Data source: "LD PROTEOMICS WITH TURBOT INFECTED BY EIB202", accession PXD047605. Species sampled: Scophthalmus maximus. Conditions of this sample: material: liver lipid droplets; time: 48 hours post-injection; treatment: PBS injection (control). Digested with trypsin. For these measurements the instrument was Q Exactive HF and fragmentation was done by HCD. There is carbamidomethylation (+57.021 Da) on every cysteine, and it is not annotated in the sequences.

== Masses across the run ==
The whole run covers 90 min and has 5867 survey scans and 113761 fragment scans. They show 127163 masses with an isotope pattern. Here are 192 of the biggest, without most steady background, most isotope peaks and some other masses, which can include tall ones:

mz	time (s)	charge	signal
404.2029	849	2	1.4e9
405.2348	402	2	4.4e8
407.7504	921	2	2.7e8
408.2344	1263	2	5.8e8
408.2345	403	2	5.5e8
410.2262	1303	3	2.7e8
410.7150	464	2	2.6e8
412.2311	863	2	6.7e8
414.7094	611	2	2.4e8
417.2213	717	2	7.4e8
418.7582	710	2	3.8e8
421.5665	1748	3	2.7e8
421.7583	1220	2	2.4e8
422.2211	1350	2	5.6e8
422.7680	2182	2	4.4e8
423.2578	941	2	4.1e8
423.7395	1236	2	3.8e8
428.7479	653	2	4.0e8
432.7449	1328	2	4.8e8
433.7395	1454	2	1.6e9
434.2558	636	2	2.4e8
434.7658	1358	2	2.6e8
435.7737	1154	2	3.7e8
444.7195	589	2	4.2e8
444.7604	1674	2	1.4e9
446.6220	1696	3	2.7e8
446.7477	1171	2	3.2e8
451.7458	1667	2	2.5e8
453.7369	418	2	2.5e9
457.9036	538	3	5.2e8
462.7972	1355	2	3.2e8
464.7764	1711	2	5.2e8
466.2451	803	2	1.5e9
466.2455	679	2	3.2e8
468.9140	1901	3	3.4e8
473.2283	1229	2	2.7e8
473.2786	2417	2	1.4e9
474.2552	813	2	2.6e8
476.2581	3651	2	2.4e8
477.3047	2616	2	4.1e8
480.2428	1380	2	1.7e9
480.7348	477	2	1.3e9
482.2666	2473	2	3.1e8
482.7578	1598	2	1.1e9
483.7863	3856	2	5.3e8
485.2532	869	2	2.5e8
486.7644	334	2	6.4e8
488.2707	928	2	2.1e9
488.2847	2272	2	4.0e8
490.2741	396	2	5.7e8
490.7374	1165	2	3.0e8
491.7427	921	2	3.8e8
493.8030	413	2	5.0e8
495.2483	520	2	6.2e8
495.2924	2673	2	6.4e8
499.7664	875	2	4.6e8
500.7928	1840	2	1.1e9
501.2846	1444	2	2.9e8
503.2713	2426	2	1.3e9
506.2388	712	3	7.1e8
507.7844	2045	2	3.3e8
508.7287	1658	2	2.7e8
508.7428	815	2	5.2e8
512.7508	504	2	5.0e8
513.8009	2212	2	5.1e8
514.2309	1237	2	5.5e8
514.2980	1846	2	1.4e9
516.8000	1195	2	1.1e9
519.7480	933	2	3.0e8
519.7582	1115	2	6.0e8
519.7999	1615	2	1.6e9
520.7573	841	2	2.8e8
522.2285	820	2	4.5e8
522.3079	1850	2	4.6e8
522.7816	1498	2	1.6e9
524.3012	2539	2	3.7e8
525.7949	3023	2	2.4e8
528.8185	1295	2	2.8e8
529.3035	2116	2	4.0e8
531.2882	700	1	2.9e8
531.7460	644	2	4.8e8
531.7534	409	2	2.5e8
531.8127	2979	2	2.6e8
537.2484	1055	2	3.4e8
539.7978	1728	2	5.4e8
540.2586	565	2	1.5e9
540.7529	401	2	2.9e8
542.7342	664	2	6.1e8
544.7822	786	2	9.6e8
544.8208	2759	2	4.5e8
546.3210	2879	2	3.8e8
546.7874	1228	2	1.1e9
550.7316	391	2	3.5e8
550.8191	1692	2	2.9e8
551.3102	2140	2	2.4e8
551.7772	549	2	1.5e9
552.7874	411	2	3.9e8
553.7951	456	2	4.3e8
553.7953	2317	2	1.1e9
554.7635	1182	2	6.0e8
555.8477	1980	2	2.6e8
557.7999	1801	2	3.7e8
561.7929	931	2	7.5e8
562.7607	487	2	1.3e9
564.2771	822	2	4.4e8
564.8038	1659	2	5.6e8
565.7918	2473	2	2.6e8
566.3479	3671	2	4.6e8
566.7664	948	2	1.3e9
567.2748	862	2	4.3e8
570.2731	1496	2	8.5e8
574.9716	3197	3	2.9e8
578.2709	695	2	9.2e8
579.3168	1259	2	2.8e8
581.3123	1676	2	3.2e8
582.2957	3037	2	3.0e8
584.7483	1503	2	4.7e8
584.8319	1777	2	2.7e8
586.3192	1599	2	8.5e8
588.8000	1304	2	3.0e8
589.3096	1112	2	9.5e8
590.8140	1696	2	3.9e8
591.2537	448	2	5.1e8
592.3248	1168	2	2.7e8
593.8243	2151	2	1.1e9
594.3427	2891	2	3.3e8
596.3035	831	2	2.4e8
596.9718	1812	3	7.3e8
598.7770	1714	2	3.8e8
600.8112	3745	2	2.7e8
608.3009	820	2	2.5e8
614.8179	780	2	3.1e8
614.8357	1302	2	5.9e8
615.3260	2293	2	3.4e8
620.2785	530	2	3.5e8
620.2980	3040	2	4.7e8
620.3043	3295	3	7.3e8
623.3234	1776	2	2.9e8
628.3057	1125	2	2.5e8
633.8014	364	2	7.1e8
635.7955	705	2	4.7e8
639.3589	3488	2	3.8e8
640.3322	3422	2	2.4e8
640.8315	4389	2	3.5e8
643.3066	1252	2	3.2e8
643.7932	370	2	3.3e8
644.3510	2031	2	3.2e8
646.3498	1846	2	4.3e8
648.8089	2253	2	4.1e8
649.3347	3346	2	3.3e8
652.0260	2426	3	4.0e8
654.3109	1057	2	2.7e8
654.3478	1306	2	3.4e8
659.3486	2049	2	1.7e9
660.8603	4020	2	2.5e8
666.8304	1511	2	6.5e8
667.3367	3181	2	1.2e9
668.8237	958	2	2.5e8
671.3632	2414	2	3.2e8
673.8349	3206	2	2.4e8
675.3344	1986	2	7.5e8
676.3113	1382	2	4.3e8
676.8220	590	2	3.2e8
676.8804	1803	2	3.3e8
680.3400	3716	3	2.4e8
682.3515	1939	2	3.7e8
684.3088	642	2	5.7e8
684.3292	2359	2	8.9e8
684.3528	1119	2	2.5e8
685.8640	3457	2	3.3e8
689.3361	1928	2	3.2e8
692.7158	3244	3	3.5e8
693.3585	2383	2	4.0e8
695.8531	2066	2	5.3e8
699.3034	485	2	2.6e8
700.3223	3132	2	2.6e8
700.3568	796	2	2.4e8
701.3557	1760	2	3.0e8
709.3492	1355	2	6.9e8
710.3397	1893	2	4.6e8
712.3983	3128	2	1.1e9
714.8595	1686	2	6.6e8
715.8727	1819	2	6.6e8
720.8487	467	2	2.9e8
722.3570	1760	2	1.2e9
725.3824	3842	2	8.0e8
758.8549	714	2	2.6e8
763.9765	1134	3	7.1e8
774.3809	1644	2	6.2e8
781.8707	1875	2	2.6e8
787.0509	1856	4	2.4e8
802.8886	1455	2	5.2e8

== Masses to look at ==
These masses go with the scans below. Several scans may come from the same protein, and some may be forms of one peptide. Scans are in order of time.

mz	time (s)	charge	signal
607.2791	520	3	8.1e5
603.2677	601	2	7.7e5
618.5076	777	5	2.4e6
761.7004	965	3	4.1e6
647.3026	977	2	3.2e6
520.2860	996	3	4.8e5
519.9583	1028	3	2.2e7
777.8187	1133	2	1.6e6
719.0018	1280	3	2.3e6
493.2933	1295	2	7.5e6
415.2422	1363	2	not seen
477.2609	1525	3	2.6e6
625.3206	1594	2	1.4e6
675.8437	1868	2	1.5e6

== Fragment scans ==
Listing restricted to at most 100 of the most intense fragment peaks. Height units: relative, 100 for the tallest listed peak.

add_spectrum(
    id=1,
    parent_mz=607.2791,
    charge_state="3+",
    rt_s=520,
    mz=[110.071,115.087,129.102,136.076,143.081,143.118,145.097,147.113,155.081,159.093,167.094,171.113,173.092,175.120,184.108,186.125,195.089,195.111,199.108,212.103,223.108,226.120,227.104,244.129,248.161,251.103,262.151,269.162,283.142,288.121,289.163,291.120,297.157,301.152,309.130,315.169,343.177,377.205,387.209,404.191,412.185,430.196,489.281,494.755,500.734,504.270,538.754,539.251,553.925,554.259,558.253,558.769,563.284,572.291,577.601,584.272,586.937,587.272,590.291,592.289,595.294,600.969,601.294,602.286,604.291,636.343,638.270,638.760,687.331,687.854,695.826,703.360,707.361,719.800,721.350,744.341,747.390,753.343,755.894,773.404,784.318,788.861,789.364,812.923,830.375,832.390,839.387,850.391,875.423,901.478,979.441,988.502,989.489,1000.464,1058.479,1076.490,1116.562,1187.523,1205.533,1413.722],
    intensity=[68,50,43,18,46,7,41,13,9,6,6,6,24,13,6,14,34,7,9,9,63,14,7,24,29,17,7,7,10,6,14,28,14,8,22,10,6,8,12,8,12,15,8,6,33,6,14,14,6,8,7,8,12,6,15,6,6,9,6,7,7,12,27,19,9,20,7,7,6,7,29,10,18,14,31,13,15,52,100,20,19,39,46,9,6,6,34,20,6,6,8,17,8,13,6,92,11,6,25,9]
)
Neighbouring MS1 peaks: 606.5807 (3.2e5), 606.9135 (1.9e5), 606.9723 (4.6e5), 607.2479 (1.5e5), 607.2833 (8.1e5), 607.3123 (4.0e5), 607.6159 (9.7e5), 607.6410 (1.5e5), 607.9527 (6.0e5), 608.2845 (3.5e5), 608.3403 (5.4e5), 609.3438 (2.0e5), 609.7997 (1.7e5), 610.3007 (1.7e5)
Peak assignments: y1 +K at 147.113, y2 +T at 248.161, y3 +E at 377.205, y4 +W at 563.284, y6 +GT at 721.350, y7 +E at 850.391, y8 +E at 979.441, y9 +P at 1076.490, y9^2+ at 538.754, y10 +E at 1205.533, y12^2+ +GK at 695.826, y13^2+ +D at 753.343, y14^2+ +A at 788.861, y15^2+ +T at 839.387, b2 +AA at 143.081, b3 +T at 244.129, b4 +A at 315.169, b5 +D at 430.196, b8 +GKE at 744.341, y1-H2O at 129.102, y7-H2O at 832.390, y9-H2O at 1058.479, y10-H2O at 1187.523, y15-H2O^2+ at 830.375, b3-H2O at 226.120, b4-H2O at 297.157, b5-H2O at 412.185, a2 at 115.087, TAD internal at 288.121, DGK internal at 301.152, Imm-W at 159.093, y9^2+ isotope at 539.251, y14^2+ isotope at 789.364
Peptide call: AATADGKEPEEGTWETK
Conf.: fairly confident
Other contenders: n/a
Protein: LYRIC protein (SMAX5B_005007, A0A2U9AZU3)

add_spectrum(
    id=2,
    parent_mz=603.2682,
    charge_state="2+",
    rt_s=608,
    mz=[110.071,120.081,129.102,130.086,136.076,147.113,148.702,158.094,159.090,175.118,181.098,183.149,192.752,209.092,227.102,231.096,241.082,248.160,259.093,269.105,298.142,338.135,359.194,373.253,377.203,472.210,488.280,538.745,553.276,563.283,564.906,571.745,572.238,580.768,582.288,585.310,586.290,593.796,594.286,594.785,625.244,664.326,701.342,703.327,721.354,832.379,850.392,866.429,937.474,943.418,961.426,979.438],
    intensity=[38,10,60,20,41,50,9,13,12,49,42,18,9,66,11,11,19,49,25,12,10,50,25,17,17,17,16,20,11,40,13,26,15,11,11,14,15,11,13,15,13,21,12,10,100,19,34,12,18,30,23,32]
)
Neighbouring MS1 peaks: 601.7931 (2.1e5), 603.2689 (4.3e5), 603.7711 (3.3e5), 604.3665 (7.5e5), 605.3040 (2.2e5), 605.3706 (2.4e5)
Compared with scan 1, this peptide measures about 614.29 Da lighter. Recurring here: scan 1's y1, y2, y3, y4, y6, y7, y8 and y9^2+.
Peak assignments: y1 +K at 147.113, y2 +T at 248.160, y3 +E at 377.203, y4 +W at 563.283, y5 +T at 664.326, y6 +G at 721.354, y7 +E at 850.392, y8 +E at 979.438, y9^2+ +P at 538.745, b2 +EP at 227.102, y1-H2O at 129.102, y1-NH3 at 130.086, y3-H2O at 359.194, y7-H2O at 832.379, y8-H2O at 961.426, b2-H2O at 209.092, b3-H2O at 338.135, b6-H2O at 625.244, ET internal at 231.096, EE-H2O internal at 241.082, EE internal at 259.093, Imm-W at 159.090
Peptide call: EPEEGTWETK
Conf.: confident
Other contenders: n/a
Protein: LYRIC protein (SMAX5B_005007, A0A2U9AZU3)

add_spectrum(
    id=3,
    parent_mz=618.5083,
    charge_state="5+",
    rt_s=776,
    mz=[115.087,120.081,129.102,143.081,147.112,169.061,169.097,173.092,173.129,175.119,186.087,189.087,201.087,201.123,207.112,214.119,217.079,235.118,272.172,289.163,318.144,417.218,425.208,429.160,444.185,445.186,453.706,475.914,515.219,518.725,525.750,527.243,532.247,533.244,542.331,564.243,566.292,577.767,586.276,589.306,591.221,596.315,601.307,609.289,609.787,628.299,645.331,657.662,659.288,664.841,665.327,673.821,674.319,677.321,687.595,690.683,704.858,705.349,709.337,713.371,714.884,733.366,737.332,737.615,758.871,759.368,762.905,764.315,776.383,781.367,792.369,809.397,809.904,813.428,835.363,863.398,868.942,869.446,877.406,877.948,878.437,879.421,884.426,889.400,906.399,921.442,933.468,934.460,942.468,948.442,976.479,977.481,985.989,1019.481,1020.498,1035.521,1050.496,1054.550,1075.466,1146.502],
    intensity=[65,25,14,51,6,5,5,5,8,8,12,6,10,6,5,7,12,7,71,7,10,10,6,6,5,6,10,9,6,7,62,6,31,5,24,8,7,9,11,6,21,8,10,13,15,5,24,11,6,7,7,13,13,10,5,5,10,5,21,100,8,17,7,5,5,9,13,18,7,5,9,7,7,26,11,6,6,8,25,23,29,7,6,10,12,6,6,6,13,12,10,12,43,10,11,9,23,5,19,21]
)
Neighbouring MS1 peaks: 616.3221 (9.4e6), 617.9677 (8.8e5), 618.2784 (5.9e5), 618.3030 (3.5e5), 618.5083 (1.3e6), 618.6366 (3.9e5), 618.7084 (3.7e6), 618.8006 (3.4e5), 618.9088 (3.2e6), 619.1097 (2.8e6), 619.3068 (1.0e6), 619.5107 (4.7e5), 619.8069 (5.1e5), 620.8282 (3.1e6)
Peak assignments: y1 +K at 147.112, y5 at 542.331, y9 at 1054.550, y10^2+ +H at 596.315, y11^2+ +H at 664.841, y12^2+ +P at 713.371, y12^3+ at 475.914, y13^2+ +V at 762.905, y14^2+ +T at 813.428, y15^2+ +E at 877.948, y16^2+ +E at 942.468, y17^2+ +S at 985.989, y17^3+ at 657.662, y18^2+ +V at 1035.521, y18^3+ at 690.683, b2 +AA at 143.081, b3 +A at 214.119, b8 at 835.363, b9 +A at 906.399, b9^2+ at 453.706, b10 +I at 1019.481, b26^3+ at 948.442, y1-H2O at 129.102, y12-NH3^2+ at 704.858, y15-H2O^2+ at 868.942, y15-NH3^2+ at 869.446, y16-H2O^2+ at 933.468, y17-NH3^2+ at 977.481, a2 at 115.087, PHEEA internal at 564.243, PHHQQ internal at 628.299, PHEEAI internal at 677.321
Peptide call: AAAEPHEEAIVSEETVPHHQQQQPAQVK
Conf.: confident
Other contenders: n/a
Protein: LYRIC protein (SMAX5B_005007, A0A2U9AZU3)

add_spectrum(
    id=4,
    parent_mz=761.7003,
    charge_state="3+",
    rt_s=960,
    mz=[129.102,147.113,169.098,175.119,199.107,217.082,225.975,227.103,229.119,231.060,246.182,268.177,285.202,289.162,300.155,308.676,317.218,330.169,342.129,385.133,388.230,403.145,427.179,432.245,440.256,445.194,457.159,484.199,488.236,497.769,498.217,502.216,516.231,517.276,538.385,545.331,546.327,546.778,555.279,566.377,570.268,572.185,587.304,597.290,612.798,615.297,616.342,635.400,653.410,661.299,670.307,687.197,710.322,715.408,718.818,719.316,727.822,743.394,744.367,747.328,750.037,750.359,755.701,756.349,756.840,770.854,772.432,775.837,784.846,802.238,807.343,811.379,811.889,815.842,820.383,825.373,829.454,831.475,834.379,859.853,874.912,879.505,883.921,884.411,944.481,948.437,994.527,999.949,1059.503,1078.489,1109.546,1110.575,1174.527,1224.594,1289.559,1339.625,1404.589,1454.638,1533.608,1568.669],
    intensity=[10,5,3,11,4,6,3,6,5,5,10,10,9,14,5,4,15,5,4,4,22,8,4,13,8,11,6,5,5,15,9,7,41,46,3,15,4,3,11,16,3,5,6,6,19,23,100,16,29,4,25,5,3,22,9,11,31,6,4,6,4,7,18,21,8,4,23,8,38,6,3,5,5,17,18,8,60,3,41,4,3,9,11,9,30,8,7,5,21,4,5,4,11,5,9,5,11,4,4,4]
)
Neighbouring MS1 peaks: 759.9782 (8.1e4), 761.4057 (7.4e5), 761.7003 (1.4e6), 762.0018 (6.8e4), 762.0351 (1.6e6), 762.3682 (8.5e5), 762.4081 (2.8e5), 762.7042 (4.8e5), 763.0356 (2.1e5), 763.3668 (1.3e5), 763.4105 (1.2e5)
Peak assignments: y1 +R at 175.119, y2 +N at 289.162, y3 +V at 388.230, y4 +E at 517.276, y5 +V at 616.342, y5^2+ at 308.676, y6 +V at 715.408, y7 +G at 772.432, y8 +G at 829.454, y9 +D at 944.481, y10 +D at 1059.503, y11 +D at 1174.527, y12 +D at 1289.559, y13 +D at 1404.589, y15^2+ +PE at 815.842, y19^2+ at 999.949, b2 +KR at 285.202, b5 +PAL at 566.377, b6 +S at 653.410, b8 +PE at 879.505, b8^2+ at 440.256, b9 +D at 994.527, b9^2+ at 497.769, b10^2+ +D at 555.279, b11 +D at 1224.594, b11^2+ at 612.798, b12 +D at 1339.625, b12^2+ at 670.307, b13 +D at 1454.638, b13^2+ at 727.822, b15 +GG at 1568.669, b15^2+ at 784.846, b16^2+ +V at 834.379, b17^2+ +V at 883.921, b18^2+ +E at 948.437, b2-NH3 at 268.177, b6-H2O at 635.400, b12-H2O^2+ at 661.299, b13-H2O^2+ at 718.818, b13-NH3^2+ at 719.316, b14-H2O^2+ at 747.328, b15-H2O^2+ at 775.837, b16-H2O^2+ at 825.373, b17-H2O^2+ at 874.912, a5 at 538.385, precursor-H2O^3+ at 755.701, PA internal at 169.098, PE-CO internal at 199.107, PE internal at 227.103, VE internal at 229.119, DD internal at 231.060, PED internal at 342.129, PEDD internal at 457.159, PEDDD internal at 572.185
Peptide call: KRPALSPEDDDDDGGVVEVNR
Conf.: confident
Other contenders: n/a
Protein: LYRIC protein (SMAX5B_005007, A0A2U9AZU3)

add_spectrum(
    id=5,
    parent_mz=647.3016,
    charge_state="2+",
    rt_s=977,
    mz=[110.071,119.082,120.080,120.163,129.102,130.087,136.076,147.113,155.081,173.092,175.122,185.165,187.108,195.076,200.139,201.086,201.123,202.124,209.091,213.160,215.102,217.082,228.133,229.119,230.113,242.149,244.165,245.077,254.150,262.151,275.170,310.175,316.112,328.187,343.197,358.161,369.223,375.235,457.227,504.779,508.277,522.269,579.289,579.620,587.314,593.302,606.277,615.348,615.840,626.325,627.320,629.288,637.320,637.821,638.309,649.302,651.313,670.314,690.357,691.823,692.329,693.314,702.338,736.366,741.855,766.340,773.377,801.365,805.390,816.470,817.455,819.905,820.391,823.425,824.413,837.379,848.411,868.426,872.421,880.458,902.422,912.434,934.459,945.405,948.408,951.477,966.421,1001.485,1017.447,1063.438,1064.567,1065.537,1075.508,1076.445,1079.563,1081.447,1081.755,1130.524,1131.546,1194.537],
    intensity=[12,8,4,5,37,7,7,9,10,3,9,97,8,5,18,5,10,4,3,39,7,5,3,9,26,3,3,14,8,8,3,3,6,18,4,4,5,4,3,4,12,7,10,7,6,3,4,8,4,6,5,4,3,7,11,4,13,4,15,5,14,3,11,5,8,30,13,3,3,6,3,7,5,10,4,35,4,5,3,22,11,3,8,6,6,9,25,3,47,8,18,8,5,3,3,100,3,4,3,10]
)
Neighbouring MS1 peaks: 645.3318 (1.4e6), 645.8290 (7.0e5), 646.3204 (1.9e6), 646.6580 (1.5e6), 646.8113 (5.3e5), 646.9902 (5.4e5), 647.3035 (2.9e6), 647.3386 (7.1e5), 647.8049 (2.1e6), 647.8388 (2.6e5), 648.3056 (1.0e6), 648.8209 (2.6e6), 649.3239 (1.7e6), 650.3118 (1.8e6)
Peak assignments: y1 +R at 175.122, y2 +S at 262.151, y3 +L at 375.235, y4 +M(ox) at 522.269, y5 +E at 651.313, y6 +D at 766.340, y7 +A at 837.379, y8 +E at 966.421, y9 +D at 1081.447, y10 +L at 1194.537, b2 +VL at 213.160, b3 +D at 328.187, b4 +E at 457.227, y5-CH4SO at 587.314, y6-CH4SO at 702.338, y7-CH4SO at 773.377, y8-CH4SO at 902.422, y8-H2O at 948.408, y9-CH4SO at 1017.447, y9-H2O at 1063.438, b3-H2O at 310.175, a2 at 185.165, EA-CO internal at 173.092, EA internal at 201.086, LS internal at 201.123, DE-CO internal at 217.082, LD internal at 229.119, DE internal at 245.077, DEA internal at 316.112, LDE internal at 358.161
Peptide call: VLDEADEM(ox)LSR
Conf.: confident
Other contenders: n/a
Protein: RNA helicase (LOC118303936, A0A8D3DD57)

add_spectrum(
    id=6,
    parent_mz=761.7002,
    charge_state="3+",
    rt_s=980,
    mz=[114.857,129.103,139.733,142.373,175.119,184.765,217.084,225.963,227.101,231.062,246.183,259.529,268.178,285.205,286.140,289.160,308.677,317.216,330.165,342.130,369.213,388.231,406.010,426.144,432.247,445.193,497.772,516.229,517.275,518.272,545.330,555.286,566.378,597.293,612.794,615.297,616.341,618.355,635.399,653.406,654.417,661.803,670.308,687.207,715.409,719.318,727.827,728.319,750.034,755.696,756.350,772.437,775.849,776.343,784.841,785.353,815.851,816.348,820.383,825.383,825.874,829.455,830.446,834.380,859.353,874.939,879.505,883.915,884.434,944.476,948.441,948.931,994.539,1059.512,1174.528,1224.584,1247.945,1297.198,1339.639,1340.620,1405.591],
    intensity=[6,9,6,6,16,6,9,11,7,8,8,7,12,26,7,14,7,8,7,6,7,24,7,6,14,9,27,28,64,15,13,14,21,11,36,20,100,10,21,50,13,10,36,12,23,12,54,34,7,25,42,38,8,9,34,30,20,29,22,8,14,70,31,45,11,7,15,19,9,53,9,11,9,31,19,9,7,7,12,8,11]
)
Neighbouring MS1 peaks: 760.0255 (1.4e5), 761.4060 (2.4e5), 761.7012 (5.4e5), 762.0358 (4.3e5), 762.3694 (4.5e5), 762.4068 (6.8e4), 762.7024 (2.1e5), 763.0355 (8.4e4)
The same precursor as scan 4 and at about the same time. Recurring here: scan 4's y5^2+, y6, y7, y8, y9, y10, y11 and y15^2+.
Peak assignments: y1 +R at 175.119, y2 +N at 289.160, y3 +V at 388.231, y4 +E at 517.275, y5 +V at 616.341, y5^2+ at 308.677, y6 +V at 715.409, y7 +G at 772.437, y8 +G at 829.455, y9 +D at 944.476, y10 +D at 1059.512, y11 +D at 1174.528, y15^2+ at 815.851, y16^2+ +S at 859.353, b2 +KR at 285.205, b5 +PAL at 566.378, b6 +S at 653.406, b8 +PE at 879.505, b9 +D at 994.539, b9^2+ at 497.772, b10^2+ +D at 555.286, b11 +D at 1224.584, b11^2+ at 612.794, b12 +D at 1339.639, b12^2+ at 670.308, b13^2+ +D at 727.827, b15^2+ +GG at 784.841, b16^2+ +V at 834.380, b17^2+ +V at 883.915, b18^2+ +E at 948.441, b2-NH3 at 268.178, b6-H2O at 635.399, b12-NH3^2+ at 661.803, b13-NH3^2+ at 719.318, b15-H2O^2+ at 775.849, b15-NH3^2+ at 776.343, b16-H2O^2+ at 825.383, b16-NH3^2+ at 825.874, precursor-H2O^3+ at 755.696, PE internal at 227.101, DD internal at 231.062, PED internal at 342.130, PALS internal at 369.213, PEDDDD internal at 687.207, y15^2+ isotope at 816.348
Peptide call: KRPALSPEDDDDDGGVVEVNR
Conf.: confident
Other contenders: n/a
Protein: LYRIC protein (SMAX5B_005007, A0A2U9AZU3)

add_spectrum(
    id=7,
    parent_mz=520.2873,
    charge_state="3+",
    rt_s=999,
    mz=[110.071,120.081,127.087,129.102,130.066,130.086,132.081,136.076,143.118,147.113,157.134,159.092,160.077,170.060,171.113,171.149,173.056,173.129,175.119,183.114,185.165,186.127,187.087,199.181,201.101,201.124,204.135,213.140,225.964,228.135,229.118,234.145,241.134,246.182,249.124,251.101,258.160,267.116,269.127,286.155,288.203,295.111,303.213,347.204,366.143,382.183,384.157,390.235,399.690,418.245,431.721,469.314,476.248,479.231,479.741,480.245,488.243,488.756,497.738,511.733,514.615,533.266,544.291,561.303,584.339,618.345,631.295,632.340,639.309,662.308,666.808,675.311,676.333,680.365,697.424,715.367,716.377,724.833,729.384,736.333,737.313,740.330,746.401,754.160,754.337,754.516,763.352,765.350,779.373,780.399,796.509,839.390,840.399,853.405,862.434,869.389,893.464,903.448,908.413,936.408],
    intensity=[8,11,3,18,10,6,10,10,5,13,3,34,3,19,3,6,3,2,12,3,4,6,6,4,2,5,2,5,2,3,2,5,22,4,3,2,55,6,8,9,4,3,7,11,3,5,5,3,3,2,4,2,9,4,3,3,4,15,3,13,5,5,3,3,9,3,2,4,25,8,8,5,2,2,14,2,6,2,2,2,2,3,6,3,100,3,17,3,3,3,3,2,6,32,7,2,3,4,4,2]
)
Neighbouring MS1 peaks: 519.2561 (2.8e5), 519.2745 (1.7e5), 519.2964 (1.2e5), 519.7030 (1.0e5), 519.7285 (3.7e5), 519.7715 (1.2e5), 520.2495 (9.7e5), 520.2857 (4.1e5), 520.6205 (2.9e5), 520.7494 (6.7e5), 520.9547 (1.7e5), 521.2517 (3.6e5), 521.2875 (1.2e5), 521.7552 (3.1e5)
Peak assignments: y1 +R at 175.119, y2 +K at 303.213, y3 +D at 418.245, y4 +D at 533.266, y5 +E at 662.308, y6 +T at 763.352, y6^2+ at 382.183, y7 +V at 862.434, y7^2+ at 431.721, b2 +KG at 186.127, b5 +VAI at 469.314, b6 +N(deam) at 584.339, b7 +L at 697.424, y8-NH3^2+ at 479.741, b8-NH3^2+ at 390.235, precursor-NH3^3+ at 514.615, y8-NH3^2+ isotope at 480.245
Peptide call: KGVAIN(deam)LVTEDDKR
Conf.: fairly confident
Other contenders: n/a
Protein: RNA helicase (LOC118303936, A0A8D3DD57)

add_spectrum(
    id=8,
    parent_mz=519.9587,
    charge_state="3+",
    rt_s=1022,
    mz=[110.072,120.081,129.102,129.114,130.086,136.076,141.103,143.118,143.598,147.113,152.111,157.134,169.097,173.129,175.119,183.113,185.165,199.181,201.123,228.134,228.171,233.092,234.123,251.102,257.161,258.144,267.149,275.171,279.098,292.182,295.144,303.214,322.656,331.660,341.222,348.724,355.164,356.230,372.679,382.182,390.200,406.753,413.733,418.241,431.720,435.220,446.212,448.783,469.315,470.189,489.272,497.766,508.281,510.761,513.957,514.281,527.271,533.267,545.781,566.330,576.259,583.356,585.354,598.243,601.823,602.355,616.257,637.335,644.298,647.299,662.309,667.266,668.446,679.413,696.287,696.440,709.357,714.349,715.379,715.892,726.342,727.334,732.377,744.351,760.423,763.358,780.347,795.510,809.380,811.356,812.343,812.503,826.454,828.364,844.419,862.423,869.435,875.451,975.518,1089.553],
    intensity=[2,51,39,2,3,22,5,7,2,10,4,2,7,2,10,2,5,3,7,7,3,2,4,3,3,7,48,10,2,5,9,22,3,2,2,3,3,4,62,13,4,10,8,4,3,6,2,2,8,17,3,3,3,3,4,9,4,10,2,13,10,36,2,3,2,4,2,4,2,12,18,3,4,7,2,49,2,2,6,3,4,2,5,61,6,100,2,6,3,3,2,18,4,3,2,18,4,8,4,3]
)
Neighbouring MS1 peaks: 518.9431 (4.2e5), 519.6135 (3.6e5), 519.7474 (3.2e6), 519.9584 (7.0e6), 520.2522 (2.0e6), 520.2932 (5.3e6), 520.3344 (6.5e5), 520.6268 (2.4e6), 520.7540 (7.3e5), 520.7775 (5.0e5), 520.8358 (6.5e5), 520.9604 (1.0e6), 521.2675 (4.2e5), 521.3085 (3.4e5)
Compared with scan 7, this peptide measures about 0.99 Da lighter. Shared peaks include scan 7's y2, y3, y4, y5, y6, y6^2+, y7 and y7^2+. Shifted by that mass: that scan's b6 to 583.356, b7 to 696.440.
Peak assignments: y1 +R at 175.119, y2 +K at 303.214, y2^2+ at 152.111, y3 +D at 418.241, y4 +D at 533.267, y5 +E at 662.309, y5^2+ at 331.660, y6 +T at 763.358, y6^2+ at 382.182, y7 +V at 862.423, y7^2+ at 431.720, y8 +L at 975.518, y9 +N at 1089.553, y10^2+ +I at 601.823, y11^2+ +A at 637.335, y13^2+ +GV at 715.379, b4 at 356.230, b5 +I at 469.315, b6 +N at 583.356, b6^2+ at 292.182, b7 +L at 696.440, b7^2+ at 348.724, b8 +V at 795.510, b9^2+ +T at 448.783, y2-NH3^2+ at 143.598, y5-H2O at 644.298, y5-H2O^2+ at 322.656, y7-H2O at 844.419, b2-NH3 at 169.097, b6-NH3 at 566.330, b7-NH3 at 679.413, a7 at 668.446, precursor-H2O^3+ at 513.957, precursor-NH3^3+ at 514.281, VT-CO internal at 173.129, VT-H2O internal at 183.113, VT internal at 201.123, IN internal at 228.134, Imm-R at 129.114
Peptide call: KGVAINLVTEDDKR
Conf.: confident
Other contenders: n/a
Protein: RNA helicase (LOC118303936, A0A8D3DD57)

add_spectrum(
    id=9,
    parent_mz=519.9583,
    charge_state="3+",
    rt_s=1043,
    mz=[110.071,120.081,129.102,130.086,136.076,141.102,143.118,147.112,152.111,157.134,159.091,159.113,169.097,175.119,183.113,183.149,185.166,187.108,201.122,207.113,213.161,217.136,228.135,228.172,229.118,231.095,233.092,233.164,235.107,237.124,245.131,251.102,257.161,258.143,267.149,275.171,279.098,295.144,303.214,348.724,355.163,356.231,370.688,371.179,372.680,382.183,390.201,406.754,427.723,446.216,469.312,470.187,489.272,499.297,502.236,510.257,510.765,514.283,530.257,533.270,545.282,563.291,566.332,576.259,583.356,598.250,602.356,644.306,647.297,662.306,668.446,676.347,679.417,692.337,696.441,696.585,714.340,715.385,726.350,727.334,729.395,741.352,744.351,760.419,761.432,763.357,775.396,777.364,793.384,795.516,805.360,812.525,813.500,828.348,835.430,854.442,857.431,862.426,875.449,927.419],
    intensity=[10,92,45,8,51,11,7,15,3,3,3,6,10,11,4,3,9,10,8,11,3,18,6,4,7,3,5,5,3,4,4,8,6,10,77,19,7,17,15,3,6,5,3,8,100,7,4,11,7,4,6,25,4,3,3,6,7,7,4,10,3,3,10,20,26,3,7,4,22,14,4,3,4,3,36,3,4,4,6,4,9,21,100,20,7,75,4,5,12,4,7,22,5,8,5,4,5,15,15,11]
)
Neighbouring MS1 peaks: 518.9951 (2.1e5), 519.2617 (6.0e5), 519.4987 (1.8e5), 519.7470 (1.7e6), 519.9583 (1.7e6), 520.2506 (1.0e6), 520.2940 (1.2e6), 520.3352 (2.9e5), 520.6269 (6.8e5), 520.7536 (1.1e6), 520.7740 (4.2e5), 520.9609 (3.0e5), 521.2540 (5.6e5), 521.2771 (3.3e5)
The same precursor as scan 8 and at about the same time. Recurring here: scan 8's y2, y2^2+, y4, y5, y6, y6^2+, y7 and y13^2+.
Peak assignments: y1 +R at 175.119, y2 +K at 303.214, y2^2+ at 152.111, y4 +DD at 533.270, y5 +E at 662.306, y6 +T at 763.357, y6^2+ at 382.183, y7 +V at 862.426, y9^2+ +NL at 545.282, y13^2+ at 715.385, b4 at 356.231, b5 +I at 469.312, b6 +N at 583.356, b7 +L at 696.441, b7^2+ at 348.724, b8 +V at 795.516, y5-H2O at 644.306, b2-NH3 at 169.097, b6-NH3 at 566.332, b7-NH3 at 679.417, a7 at 668.446, precursor-NH3^3+ at 514.283, GVA internal at 228.135
Peptide call: KGVAINLVTEDDKR
Conf.: confident
Other contenders: n/a
Protein: RNA helicase (LOC118303936, A0A8D3DD57)

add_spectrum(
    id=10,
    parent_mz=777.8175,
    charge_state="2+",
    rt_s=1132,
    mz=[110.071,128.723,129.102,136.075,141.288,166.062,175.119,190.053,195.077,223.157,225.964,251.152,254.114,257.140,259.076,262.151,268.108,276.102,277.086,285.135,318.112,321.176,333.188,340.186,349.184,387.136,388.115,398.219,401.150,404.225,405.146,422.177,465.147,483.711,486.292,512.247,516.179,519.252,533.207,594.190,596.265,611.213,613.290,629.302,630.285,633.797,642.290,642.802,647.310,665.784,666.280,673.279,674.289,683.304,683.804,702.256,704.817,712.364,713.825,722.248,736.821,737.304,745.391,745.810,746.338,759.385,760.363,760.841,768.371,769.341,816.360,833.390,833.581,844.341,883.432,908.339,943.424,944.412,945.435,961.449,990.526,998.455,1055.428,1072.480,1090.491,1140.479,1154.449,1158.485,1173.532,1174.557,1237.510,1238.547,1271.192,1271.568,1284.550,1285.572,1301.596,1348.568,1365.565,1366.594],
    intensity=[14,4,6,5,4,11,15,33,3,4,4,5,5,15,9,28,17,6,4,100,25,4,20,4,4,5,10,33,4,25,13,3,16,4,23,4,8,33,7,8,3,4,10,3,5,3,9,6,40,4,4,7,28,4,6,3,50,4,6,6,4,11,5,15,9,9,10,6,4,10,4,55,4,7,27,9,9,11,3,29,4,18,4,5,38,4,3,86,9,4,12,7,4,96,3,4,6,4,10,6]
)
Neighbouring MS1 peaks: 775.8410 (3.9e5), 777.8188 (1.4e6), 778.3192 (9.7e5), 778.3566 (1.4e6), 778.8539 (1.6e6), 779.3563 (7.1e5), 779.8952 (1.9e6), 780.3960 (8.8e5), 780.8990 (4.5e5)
Peak assignments: y1 +R at 175.119, y2 +S at 262.151, y3 +A at 333.188, y4 +A at 404.225, y5 +D at 519.252, y6 +Q at 647.310, y7 +W at 833.390, y8 +Q at 961.449, y9 +E at 1090.491, b1 +(ac)-M(ox) at 190.053, b2 +Q at 318.112, b3 +M(ox) at 465.147, b4 +E at 594.190, b5 +Q at 722.248, y6-H2O at 629.302, y6-NH3 at 630.285, y7-NH3 at 816.360, y9-H2O at 1072.480, y10-CH4SO at 1173.532, y11-NH3 at 1348.568, y11-H2O^2+ at 674.289, b2-CH4SO at 254.114, b3-CH4SO at 401.150, QM(ox)E-H2O internal at 387.136, QM(ox)E internal at 405.146
Peptide call: (ac)-M(ox)QM(ox)EQWQDAASR
Conf.: confident
Other contenders: n/a
Protein: LYRIC protein (SMAX5B_005007, A0A2U9AZU3)
Further peaks fit a co-eluting peptide: FHICDGNVTYSSR (2+, m/z 778.36): b2 at 285.135, y3 at 349.184, b3 at 398.219, y4 at 512.247, y5 at 613.290, b5 at 673.279, y6 at 712.364, b7 at 844.341, y8 at 883.432, y9 at 998.455, y10 at 1158.485, y11 at 1271.568

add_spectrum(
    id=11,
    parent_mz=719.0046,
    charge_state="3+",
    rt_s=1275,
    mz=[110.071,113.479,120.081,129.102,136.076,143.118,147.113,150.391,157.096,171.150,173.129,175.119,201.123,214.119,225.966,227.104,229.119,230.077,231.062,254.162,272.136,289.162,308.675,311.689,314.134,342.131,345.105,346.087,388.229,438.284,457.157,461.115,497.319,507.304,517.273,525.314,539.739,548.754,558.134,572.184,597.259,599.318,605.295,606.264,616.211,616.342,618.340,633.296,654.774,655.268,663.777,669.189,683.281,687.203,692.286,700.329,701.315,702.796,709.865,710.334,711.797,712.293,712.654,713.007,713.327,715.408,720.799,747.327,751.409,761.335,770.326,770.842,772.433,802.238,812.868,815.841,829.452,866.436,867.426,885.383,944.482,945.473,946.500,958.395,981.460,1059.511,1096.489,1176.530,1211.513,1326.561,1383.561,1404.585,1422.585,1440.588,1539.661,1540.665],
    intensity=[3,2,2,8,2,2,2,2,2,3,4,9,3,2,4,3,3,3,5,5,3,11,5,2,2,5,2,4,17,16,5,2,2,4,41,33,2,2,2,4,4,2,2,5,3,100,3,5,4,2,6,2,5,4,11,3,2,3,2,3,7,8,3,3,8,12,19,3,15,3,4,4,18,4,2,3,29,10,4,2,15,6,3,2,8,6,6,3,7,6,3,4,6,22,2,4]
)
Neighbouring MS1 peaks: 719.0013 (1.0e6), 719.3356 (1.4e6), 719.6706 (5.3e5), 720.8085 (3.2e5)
Relative to scan 6, the neutral mass is about 128.09 Da lighter. Recurring here: scan 6's y5, y5^2+, y6, y7, y8, y9, y10 and y15^2+. Shifted by that mass: scan 6's b5 to 438.284 (b4 here), b6 to 525.314 (b5 here), b8 to 751.409 (b7 here), b9 to 866.436 (b8 here), b11 to 1096.489 (b10 here).
Peak assignments: y1 +R at 175.119, y2 +N at 289.162, y3 +V at 388.229, y4 +E at 517.273, y5 +V at 616.342, y5^2+ at 308.675, y6 +V at 715.408, y7 +G at 772.433, y8 +G at 829.452, y9 +D at 944.482, y10 +D at 1059.511, y13 +DDD at 1404.585, y13^2+ at 702.796, y15^2+ +PE at 815.841, b2 +RP at 254.162, b4 +AL at 438.284, b5 +S at 525.314, b6^2+ +P at 311.689, b7 +E at 751.409, b8 +D at 866.436, b9 +D at 981.460, b10 +D at 1096.489, b10^2+ at 548.754, b11 +D at 1211.513, b11^2+ at 606.264, b12 +D at 1326.561, b12^2+ at 663.777, b13 +G at 1383.561, b13^2+ at 692.286, b14 +G at 1440.588, b14^2+ at 720.799, b15 +V at 1539.661, b15^2+ at 770.326, y2-NH3 at 272.136, y5-NH3 at 599.318, b5-H2O at 507.304, b10-H2O^2+ at 539.739, b11-H2O^2+ at 597.259, b12-H2O^2+ at 654.774, b12-NH3^2+ at 655.268, b13-H2O^2+ at 683.281, b14-H2O at 1422.585, b14-H2O^2+ at 711.797, b14-NH3^2+ at 712.293, b15-H2O^2+ at 761.335, a5 at 497.319, precursor-H2O^3+ at 713.007, precursor-NH3^3+ at 713.327, GV-CO internal at 129.102, GV internal at 157.096, LS-CO internal at 173.129, LS internal at 201.123, VN internal at 214.119, PE internal at 227.104, VE internal at 229.119, DGG internal at 230.077, DD internal at 231.062, SPE internal at 314.134, PED internal at 342.131, DDGG internal at 345.105, DDD internal at 346.087, PEDD internal at 457.157, DDDD internal at 461.115, PEDDD internal at 572.184, b15 isotope at 1540.665
Peptide call: RPALSPEDDDDDGGVVEVNR
Conf.: confident
Other contenders: n/a
Protein: LYRIC protein (SMAX5B_005007, A0A2U9AZU3)

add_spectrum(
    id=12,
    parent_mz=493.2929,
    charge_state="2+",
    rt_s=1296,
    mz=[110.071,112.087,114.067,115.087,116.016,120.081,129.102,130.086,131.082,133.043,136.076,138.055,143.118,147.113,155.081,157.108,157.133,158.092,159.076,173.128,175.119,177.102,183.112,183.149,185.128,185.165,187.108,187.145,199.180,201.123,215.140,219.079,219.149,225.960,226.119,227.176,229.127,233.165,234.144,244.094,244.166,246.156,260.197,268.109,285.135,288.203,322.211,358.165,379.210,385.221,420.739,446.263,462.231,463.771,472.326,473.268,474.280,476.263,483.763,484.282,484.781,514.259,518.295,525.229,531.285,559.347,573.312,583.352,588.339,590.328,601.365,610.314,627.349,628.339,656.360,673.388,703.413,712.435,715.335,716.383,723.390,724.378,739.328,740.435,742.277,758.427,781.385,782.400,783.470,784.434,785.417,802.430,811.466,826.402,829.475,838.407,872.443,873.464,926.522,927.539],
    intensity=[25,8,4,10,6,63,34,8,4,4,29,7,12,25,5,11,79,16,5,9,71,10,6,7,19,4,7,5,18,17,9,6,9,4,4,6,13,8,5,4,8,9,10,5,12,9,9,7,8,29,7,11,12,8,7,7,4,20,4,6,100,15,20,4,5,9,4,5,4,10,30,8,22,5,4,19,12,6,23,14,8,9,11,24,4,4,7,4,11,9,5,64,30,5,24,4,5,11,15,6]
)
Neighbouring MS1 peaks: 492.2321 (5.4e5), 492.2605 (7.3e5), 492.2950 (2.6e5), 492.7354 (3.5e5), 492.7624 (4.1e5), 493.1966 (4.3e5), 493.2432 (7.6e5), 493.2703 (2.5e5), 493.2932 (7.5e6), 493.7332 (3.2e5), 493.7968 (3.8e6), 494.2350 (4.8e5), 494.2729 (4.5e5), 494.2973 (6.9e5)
Peak assignments: y1 +R at 175.119, y2 +A at 246.156, y4 +LL at 472.326, y5 +E at 601.365, y6 +D at 716.383, y7 +L at 829.475, b3 +RLD at 385.221, b4 +E at 514.259, b5 +L at 627.349, b6 +L at 740.435, b7 +A at 811.466, y1-H2O at 157.108, y1-NH3 at 158.092, y2-NH3 at 229.127, y5-H2O at 583.352, b5-NH3 at 610.314, b6-NH3 at 723.390, a6 at 712.435, a7 at 783.470, precursor-H2O^2+ at 484.282, precursor-NH3^2+ at 484.781, Imm-R-NH3 at 112.087
Peptide call: RLDELLAR
Conf.: confident
Other contenders: n/a
Protein: LYRIC protein (SMAX5B_005007, A0A2U9AZU3)

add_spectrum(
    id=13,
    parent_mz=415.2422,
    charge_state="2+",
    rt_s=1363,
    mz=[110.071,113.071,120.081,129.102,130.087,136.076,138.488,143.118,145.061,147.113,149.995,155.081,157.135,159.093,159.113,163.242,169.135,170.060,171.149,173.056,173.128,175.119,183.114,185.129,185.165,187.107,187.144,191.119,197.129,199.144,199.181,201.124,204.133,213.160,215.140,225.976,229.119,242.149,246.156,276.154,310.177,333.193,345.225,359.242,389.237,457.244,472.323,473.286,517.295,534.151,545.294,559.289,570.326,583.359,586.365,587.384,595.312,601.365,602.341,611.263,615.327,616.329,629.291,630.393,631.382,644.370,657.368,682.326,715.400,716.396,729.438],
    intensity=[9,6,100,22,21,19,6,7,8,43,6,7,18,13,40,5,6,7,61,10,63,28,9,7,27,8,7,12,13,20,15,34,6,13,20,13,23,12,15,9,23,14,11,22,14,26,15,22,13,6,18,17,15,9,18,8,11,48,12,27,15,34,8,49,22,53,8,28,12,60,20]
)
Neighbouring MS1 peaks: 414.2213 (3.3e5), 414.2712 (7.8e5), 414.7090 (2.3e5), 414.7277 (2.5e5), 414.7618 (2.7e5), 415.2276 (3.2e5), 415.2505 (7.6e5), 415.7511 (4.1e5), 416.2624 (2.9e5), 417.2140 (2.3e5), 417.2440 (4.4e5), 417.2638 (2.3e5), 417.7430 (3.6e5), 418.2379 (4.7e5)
Against scan 12, the neutral mass is about 156.10 Da lighter. Shared peaks include scan 12's y1, y2, y4, y5 and y6. Shifted by that mass: that scan's b3 to 229.119 (b2 here).
Peak assignments: y1 +R at 175.119, y2 +A at 246.156, y3 +L at 359.242, y4 +L at 472.323, y5 +E at 601.365, y6 +D at 716.396, b2 +LD at 229.119, y5-H2O at 583.359, a2 at 201.124
Peptide call: LDELLAR
Conf.: confident
Other contenders: n/a
Protein: LYRIC protein (SMAX5B_005007, A0A2U9AZU3)

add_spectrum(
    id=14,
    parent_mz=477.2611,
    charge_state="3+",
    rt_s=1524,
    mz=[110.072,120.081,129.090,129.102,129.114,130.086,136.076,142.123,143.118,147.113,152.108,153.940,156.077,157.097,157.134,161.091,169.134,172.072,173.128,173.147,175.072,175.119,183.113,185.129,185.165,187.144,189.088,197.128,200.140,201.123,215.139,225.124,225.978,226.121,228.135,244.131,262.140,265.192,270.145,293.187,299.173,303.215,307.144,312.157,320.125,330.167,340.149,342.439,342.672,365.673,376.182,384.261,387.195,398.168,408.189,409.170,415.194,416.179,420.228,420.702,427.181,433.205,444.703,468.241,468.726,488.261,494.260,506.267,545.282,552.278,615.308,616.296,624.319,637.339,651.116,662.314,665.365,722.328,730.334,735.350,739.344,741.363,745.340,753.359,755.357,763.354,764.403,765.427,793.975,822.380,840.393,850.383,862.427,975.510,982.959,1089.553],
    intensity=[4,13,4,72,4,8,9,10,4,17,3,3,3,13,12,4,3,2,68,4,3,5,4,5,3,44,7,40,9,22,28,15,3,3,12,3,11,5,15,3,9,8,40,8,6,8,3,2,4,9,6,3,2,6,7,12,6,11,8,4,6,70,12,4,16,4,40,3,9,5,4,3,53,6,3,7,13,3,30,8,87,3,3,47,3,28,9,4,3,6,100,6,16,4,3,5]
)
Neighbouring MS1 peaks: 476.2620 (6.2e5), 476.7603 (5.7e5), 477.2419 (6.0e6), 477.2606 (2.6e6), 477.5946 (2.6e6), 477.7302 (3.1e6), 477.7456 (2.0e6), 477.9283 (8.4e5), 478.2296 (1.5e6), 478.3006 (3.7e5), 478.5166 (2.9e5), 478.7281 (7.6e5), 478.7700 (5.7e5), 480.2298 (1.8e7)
Against scan 9, the neutral mass is about 128.09 Da lighter. The peaks in common include that scan's y1, y2, y2^2+, y5, y6, y7 and y9^2+. Moved by the same mass: that scan's b4 to 228.135 (b3 here).
Peak assignments: y1 +R at 175.119, y2 +K at 303.215, y2^2+ at 152.108, y5 +EDD at 662.314, y6 +T at 763.354, y7 +V at 862.427, y8 +L at 975.510, y8^2+ at 488.261, y9 +N at 1089.553, y9^2+ at 545.282, y11^2+ +AI at 637.339, b2 +GV at 157.097, b3 +A at 228.135, y6-H2O at 745.340, a2 at 129.102, a3 at 200.140, Imm-R at 129.114
Peptide call: GVAINLVTEDDKR
Conf.: confident
Other contenders: n/a
Protein: RNA helicase (LOC118303936, A0A8D3DD57)
Further peaks fit a co-eluting peptide: ITDFGLCK (2+, m/z 477.24): y1 at 147.113, b2 at 215.139, y2 at 307.144, b3 at 330.167, y3 at 420.228, y5 at 624.319, y6 at 739.344, y7 at 840.393

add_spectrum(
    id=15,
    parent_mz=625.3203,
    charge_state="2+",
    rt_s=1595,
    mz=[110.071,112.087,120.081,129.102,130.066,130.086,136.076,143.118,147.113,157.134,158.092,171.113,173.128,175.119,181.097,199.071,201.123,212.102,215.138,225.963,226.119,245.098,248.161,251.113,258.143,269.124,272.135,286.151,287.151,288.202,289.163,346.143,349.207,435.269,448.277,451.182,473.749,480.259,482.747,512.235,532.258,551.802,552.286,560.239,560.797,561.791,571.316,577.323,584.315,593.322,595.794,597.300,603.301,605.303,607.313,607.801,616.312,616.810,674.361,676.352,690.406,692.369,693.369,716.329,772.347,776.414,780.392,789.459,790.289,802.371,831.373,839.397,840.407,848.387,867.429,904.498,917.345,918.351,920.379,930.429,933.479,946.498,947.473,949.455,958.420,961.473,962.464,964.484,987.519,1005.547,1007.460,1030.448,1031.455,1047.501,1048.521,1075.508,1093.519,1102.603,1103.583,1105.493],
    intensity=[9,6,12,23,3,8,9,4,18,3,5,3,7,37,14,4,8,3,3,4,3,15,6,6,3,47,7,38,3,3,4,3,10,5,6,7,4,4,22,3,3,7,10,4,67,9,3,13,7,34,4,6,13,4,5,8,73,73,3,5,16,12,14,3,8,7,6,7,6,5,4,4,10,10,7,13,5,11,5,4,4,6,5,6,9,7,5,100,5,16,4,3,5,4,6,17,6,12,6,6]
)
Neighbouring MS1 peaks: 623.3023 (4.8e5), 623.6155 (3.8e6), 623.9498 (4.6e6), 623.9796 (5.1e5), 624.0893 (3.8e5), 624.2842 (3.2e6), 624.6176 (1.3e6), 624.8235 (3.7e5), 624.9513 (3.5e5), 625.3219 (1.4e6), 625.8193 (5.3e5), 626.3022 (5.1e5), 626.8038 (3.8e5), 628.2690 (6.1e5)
Peak assignments: y1 +K at 147.113, y2 +T at 248.161, y3 +T at 349.207, y4 +V at 448.277, y5 +E at 577.323, y5^2+ at 289.163, y6 +L at 690.406, y8 +DV at 904.498, y9 +T at 1005.547, y10 +P at 1102.603, y10^2+ at 551.802, b2 +M(ox)P at 245.098, b3 +T at 346.143, b5 +DV at 560.239, b7 +LE at 802.371, y1-H2O at 129.102, y1-NH3 at 130.086, b2-CH4SO at 181.097, precursor-CH4SO^2+ at 593.322, precursor-H2O^2+ at 616.312, precursor-NH3^2+ at 616.810
Peptide call: M(ox)PTDVLEVTTK
Conf.: confident
Other contenders: n/a
Protein: RNA helicase (LOC118303936, A0A8D3DD57)

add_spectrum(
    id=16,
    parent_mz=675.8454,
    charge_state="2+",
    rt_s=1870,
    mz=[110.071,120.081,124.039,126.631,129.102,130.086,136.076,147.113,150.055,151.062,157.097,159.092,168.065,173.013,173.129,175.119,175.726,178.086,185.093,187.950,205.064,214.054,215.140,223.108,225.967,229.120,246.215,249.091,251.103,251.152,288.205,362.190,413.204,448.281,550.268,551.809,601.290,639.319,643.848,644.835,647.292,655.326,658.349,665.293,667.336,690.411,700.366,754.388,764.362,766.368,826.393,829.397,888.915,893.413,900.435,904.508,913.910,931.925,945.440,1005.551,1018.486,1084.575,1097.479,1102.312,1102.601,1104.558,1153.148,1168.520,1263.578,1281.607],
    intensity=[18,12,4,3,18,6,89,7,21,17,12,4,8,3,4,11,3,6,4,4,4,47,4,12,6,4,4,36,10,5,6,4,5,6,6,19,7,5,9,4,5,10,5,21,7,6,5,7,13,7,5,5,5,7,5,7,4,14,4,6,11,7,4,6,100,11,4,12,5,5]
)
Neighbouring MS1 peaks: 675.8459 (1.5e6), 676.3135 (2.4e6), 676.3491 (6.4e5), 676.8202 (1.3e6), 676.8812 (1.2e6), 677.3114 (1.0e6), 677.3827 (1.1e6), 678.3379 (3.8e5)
Compared with scan 15, this peptide measures about 101.05 Da heavier. Recurring here: that scan's y1, y4, y6, y8, y9, y10 and y10^2+.
Peak assignments: y1 +K at 147.113, y4 +VTT at 448.281, y6 +LE at 690.411, y8 +DV at 904.508, y9 +T at 1005.551, y10 +P at 1102.601, y10^2+ at 551.809, b2 +TM(ox) at 249.091, y1-H2O at 129.102, y1-NH3 at 130.086, y10-H2O at 1084.575, b2-CH4SO at 185.093, precursor-CH4SO^2+ at 643.848, precursor-NH3^2+ at 667.336, PTDV internal at 413.204
Peptide call: TM(ox)PTDVLEVTTK
Conf.: confident
Other contenders: n/a
Protein: RNA helicase (LOC118303936, A0A8D3DD57)

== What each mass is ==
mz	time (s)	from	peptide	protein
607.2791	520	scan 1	AATADGKEPEEGTWETK	LYRIC protein (A0A2U9AZU3)
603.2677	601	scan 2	EPEEGTWETK	LYRIC protein (A0A2U9AZU3)
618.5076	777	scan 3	AAAEPHEEAIVSEETVPHHQQQQPAQVK	LYRIC protein (A0A2U9AZU3)
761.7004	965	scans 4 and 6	KRPALSPEDDDDDGGVVEVNR	LYRIC protein (A0A2U9AZU3)
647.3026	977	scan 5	VLDEADEM(ox)LSR	RNA helicase (A0A8D3DD57)
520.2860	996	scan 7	KGVAIN(deam)LVTEDDKR	RNA helicase (A0A8D3DD57)
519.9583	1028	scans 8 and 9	KGVAINLVTEDDKR	RNA helicase (A0A8D3DD57)
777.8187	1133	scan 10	(ac)-M(ox)QM(ox)EQWQDAASR	LYRIC protein (A0A2U9AZU3)
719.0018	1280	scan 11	RPALSPEDDDDDGGVVEVNR	LYRIC protein (A0A2U9AZU3)
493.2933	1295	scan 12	RLDELLAR	LYRIC protein (A0A2U9AZU3)
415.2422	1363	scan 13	LDELLAR	LYRIC protein (A0A2U9AZU3)
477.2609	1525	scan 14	GVAINLVTEDDKR	RNA helicase (A0A8D3DD57)
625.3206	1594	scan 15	M(ox)PTDVLEVTTK	RNA helicase (A0A8D3DD57)
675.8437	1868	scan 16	TM(ox)PTDVLEVTTK	RNA helicase (A0A8D3DD57)

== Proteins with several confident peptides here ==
- Scans 1, 2, 3, 4, 6, 10, 11, 12 and 13: 8 peptides of LYRIC protein (SMAX5B_005007, A0A2U9AZU3). These scans cover residues 1-12, 20-27, 77-97, 125-152 and 175-191 of its 484 residues.
- Scans 5, 7, 8, 9, 14, 15 and 16: 5 peptides of RNA helicase (LOC118303936, A0A8D3DD57). These scans cover residues 213-223, 248-259 and 402-415 of its 439 residues.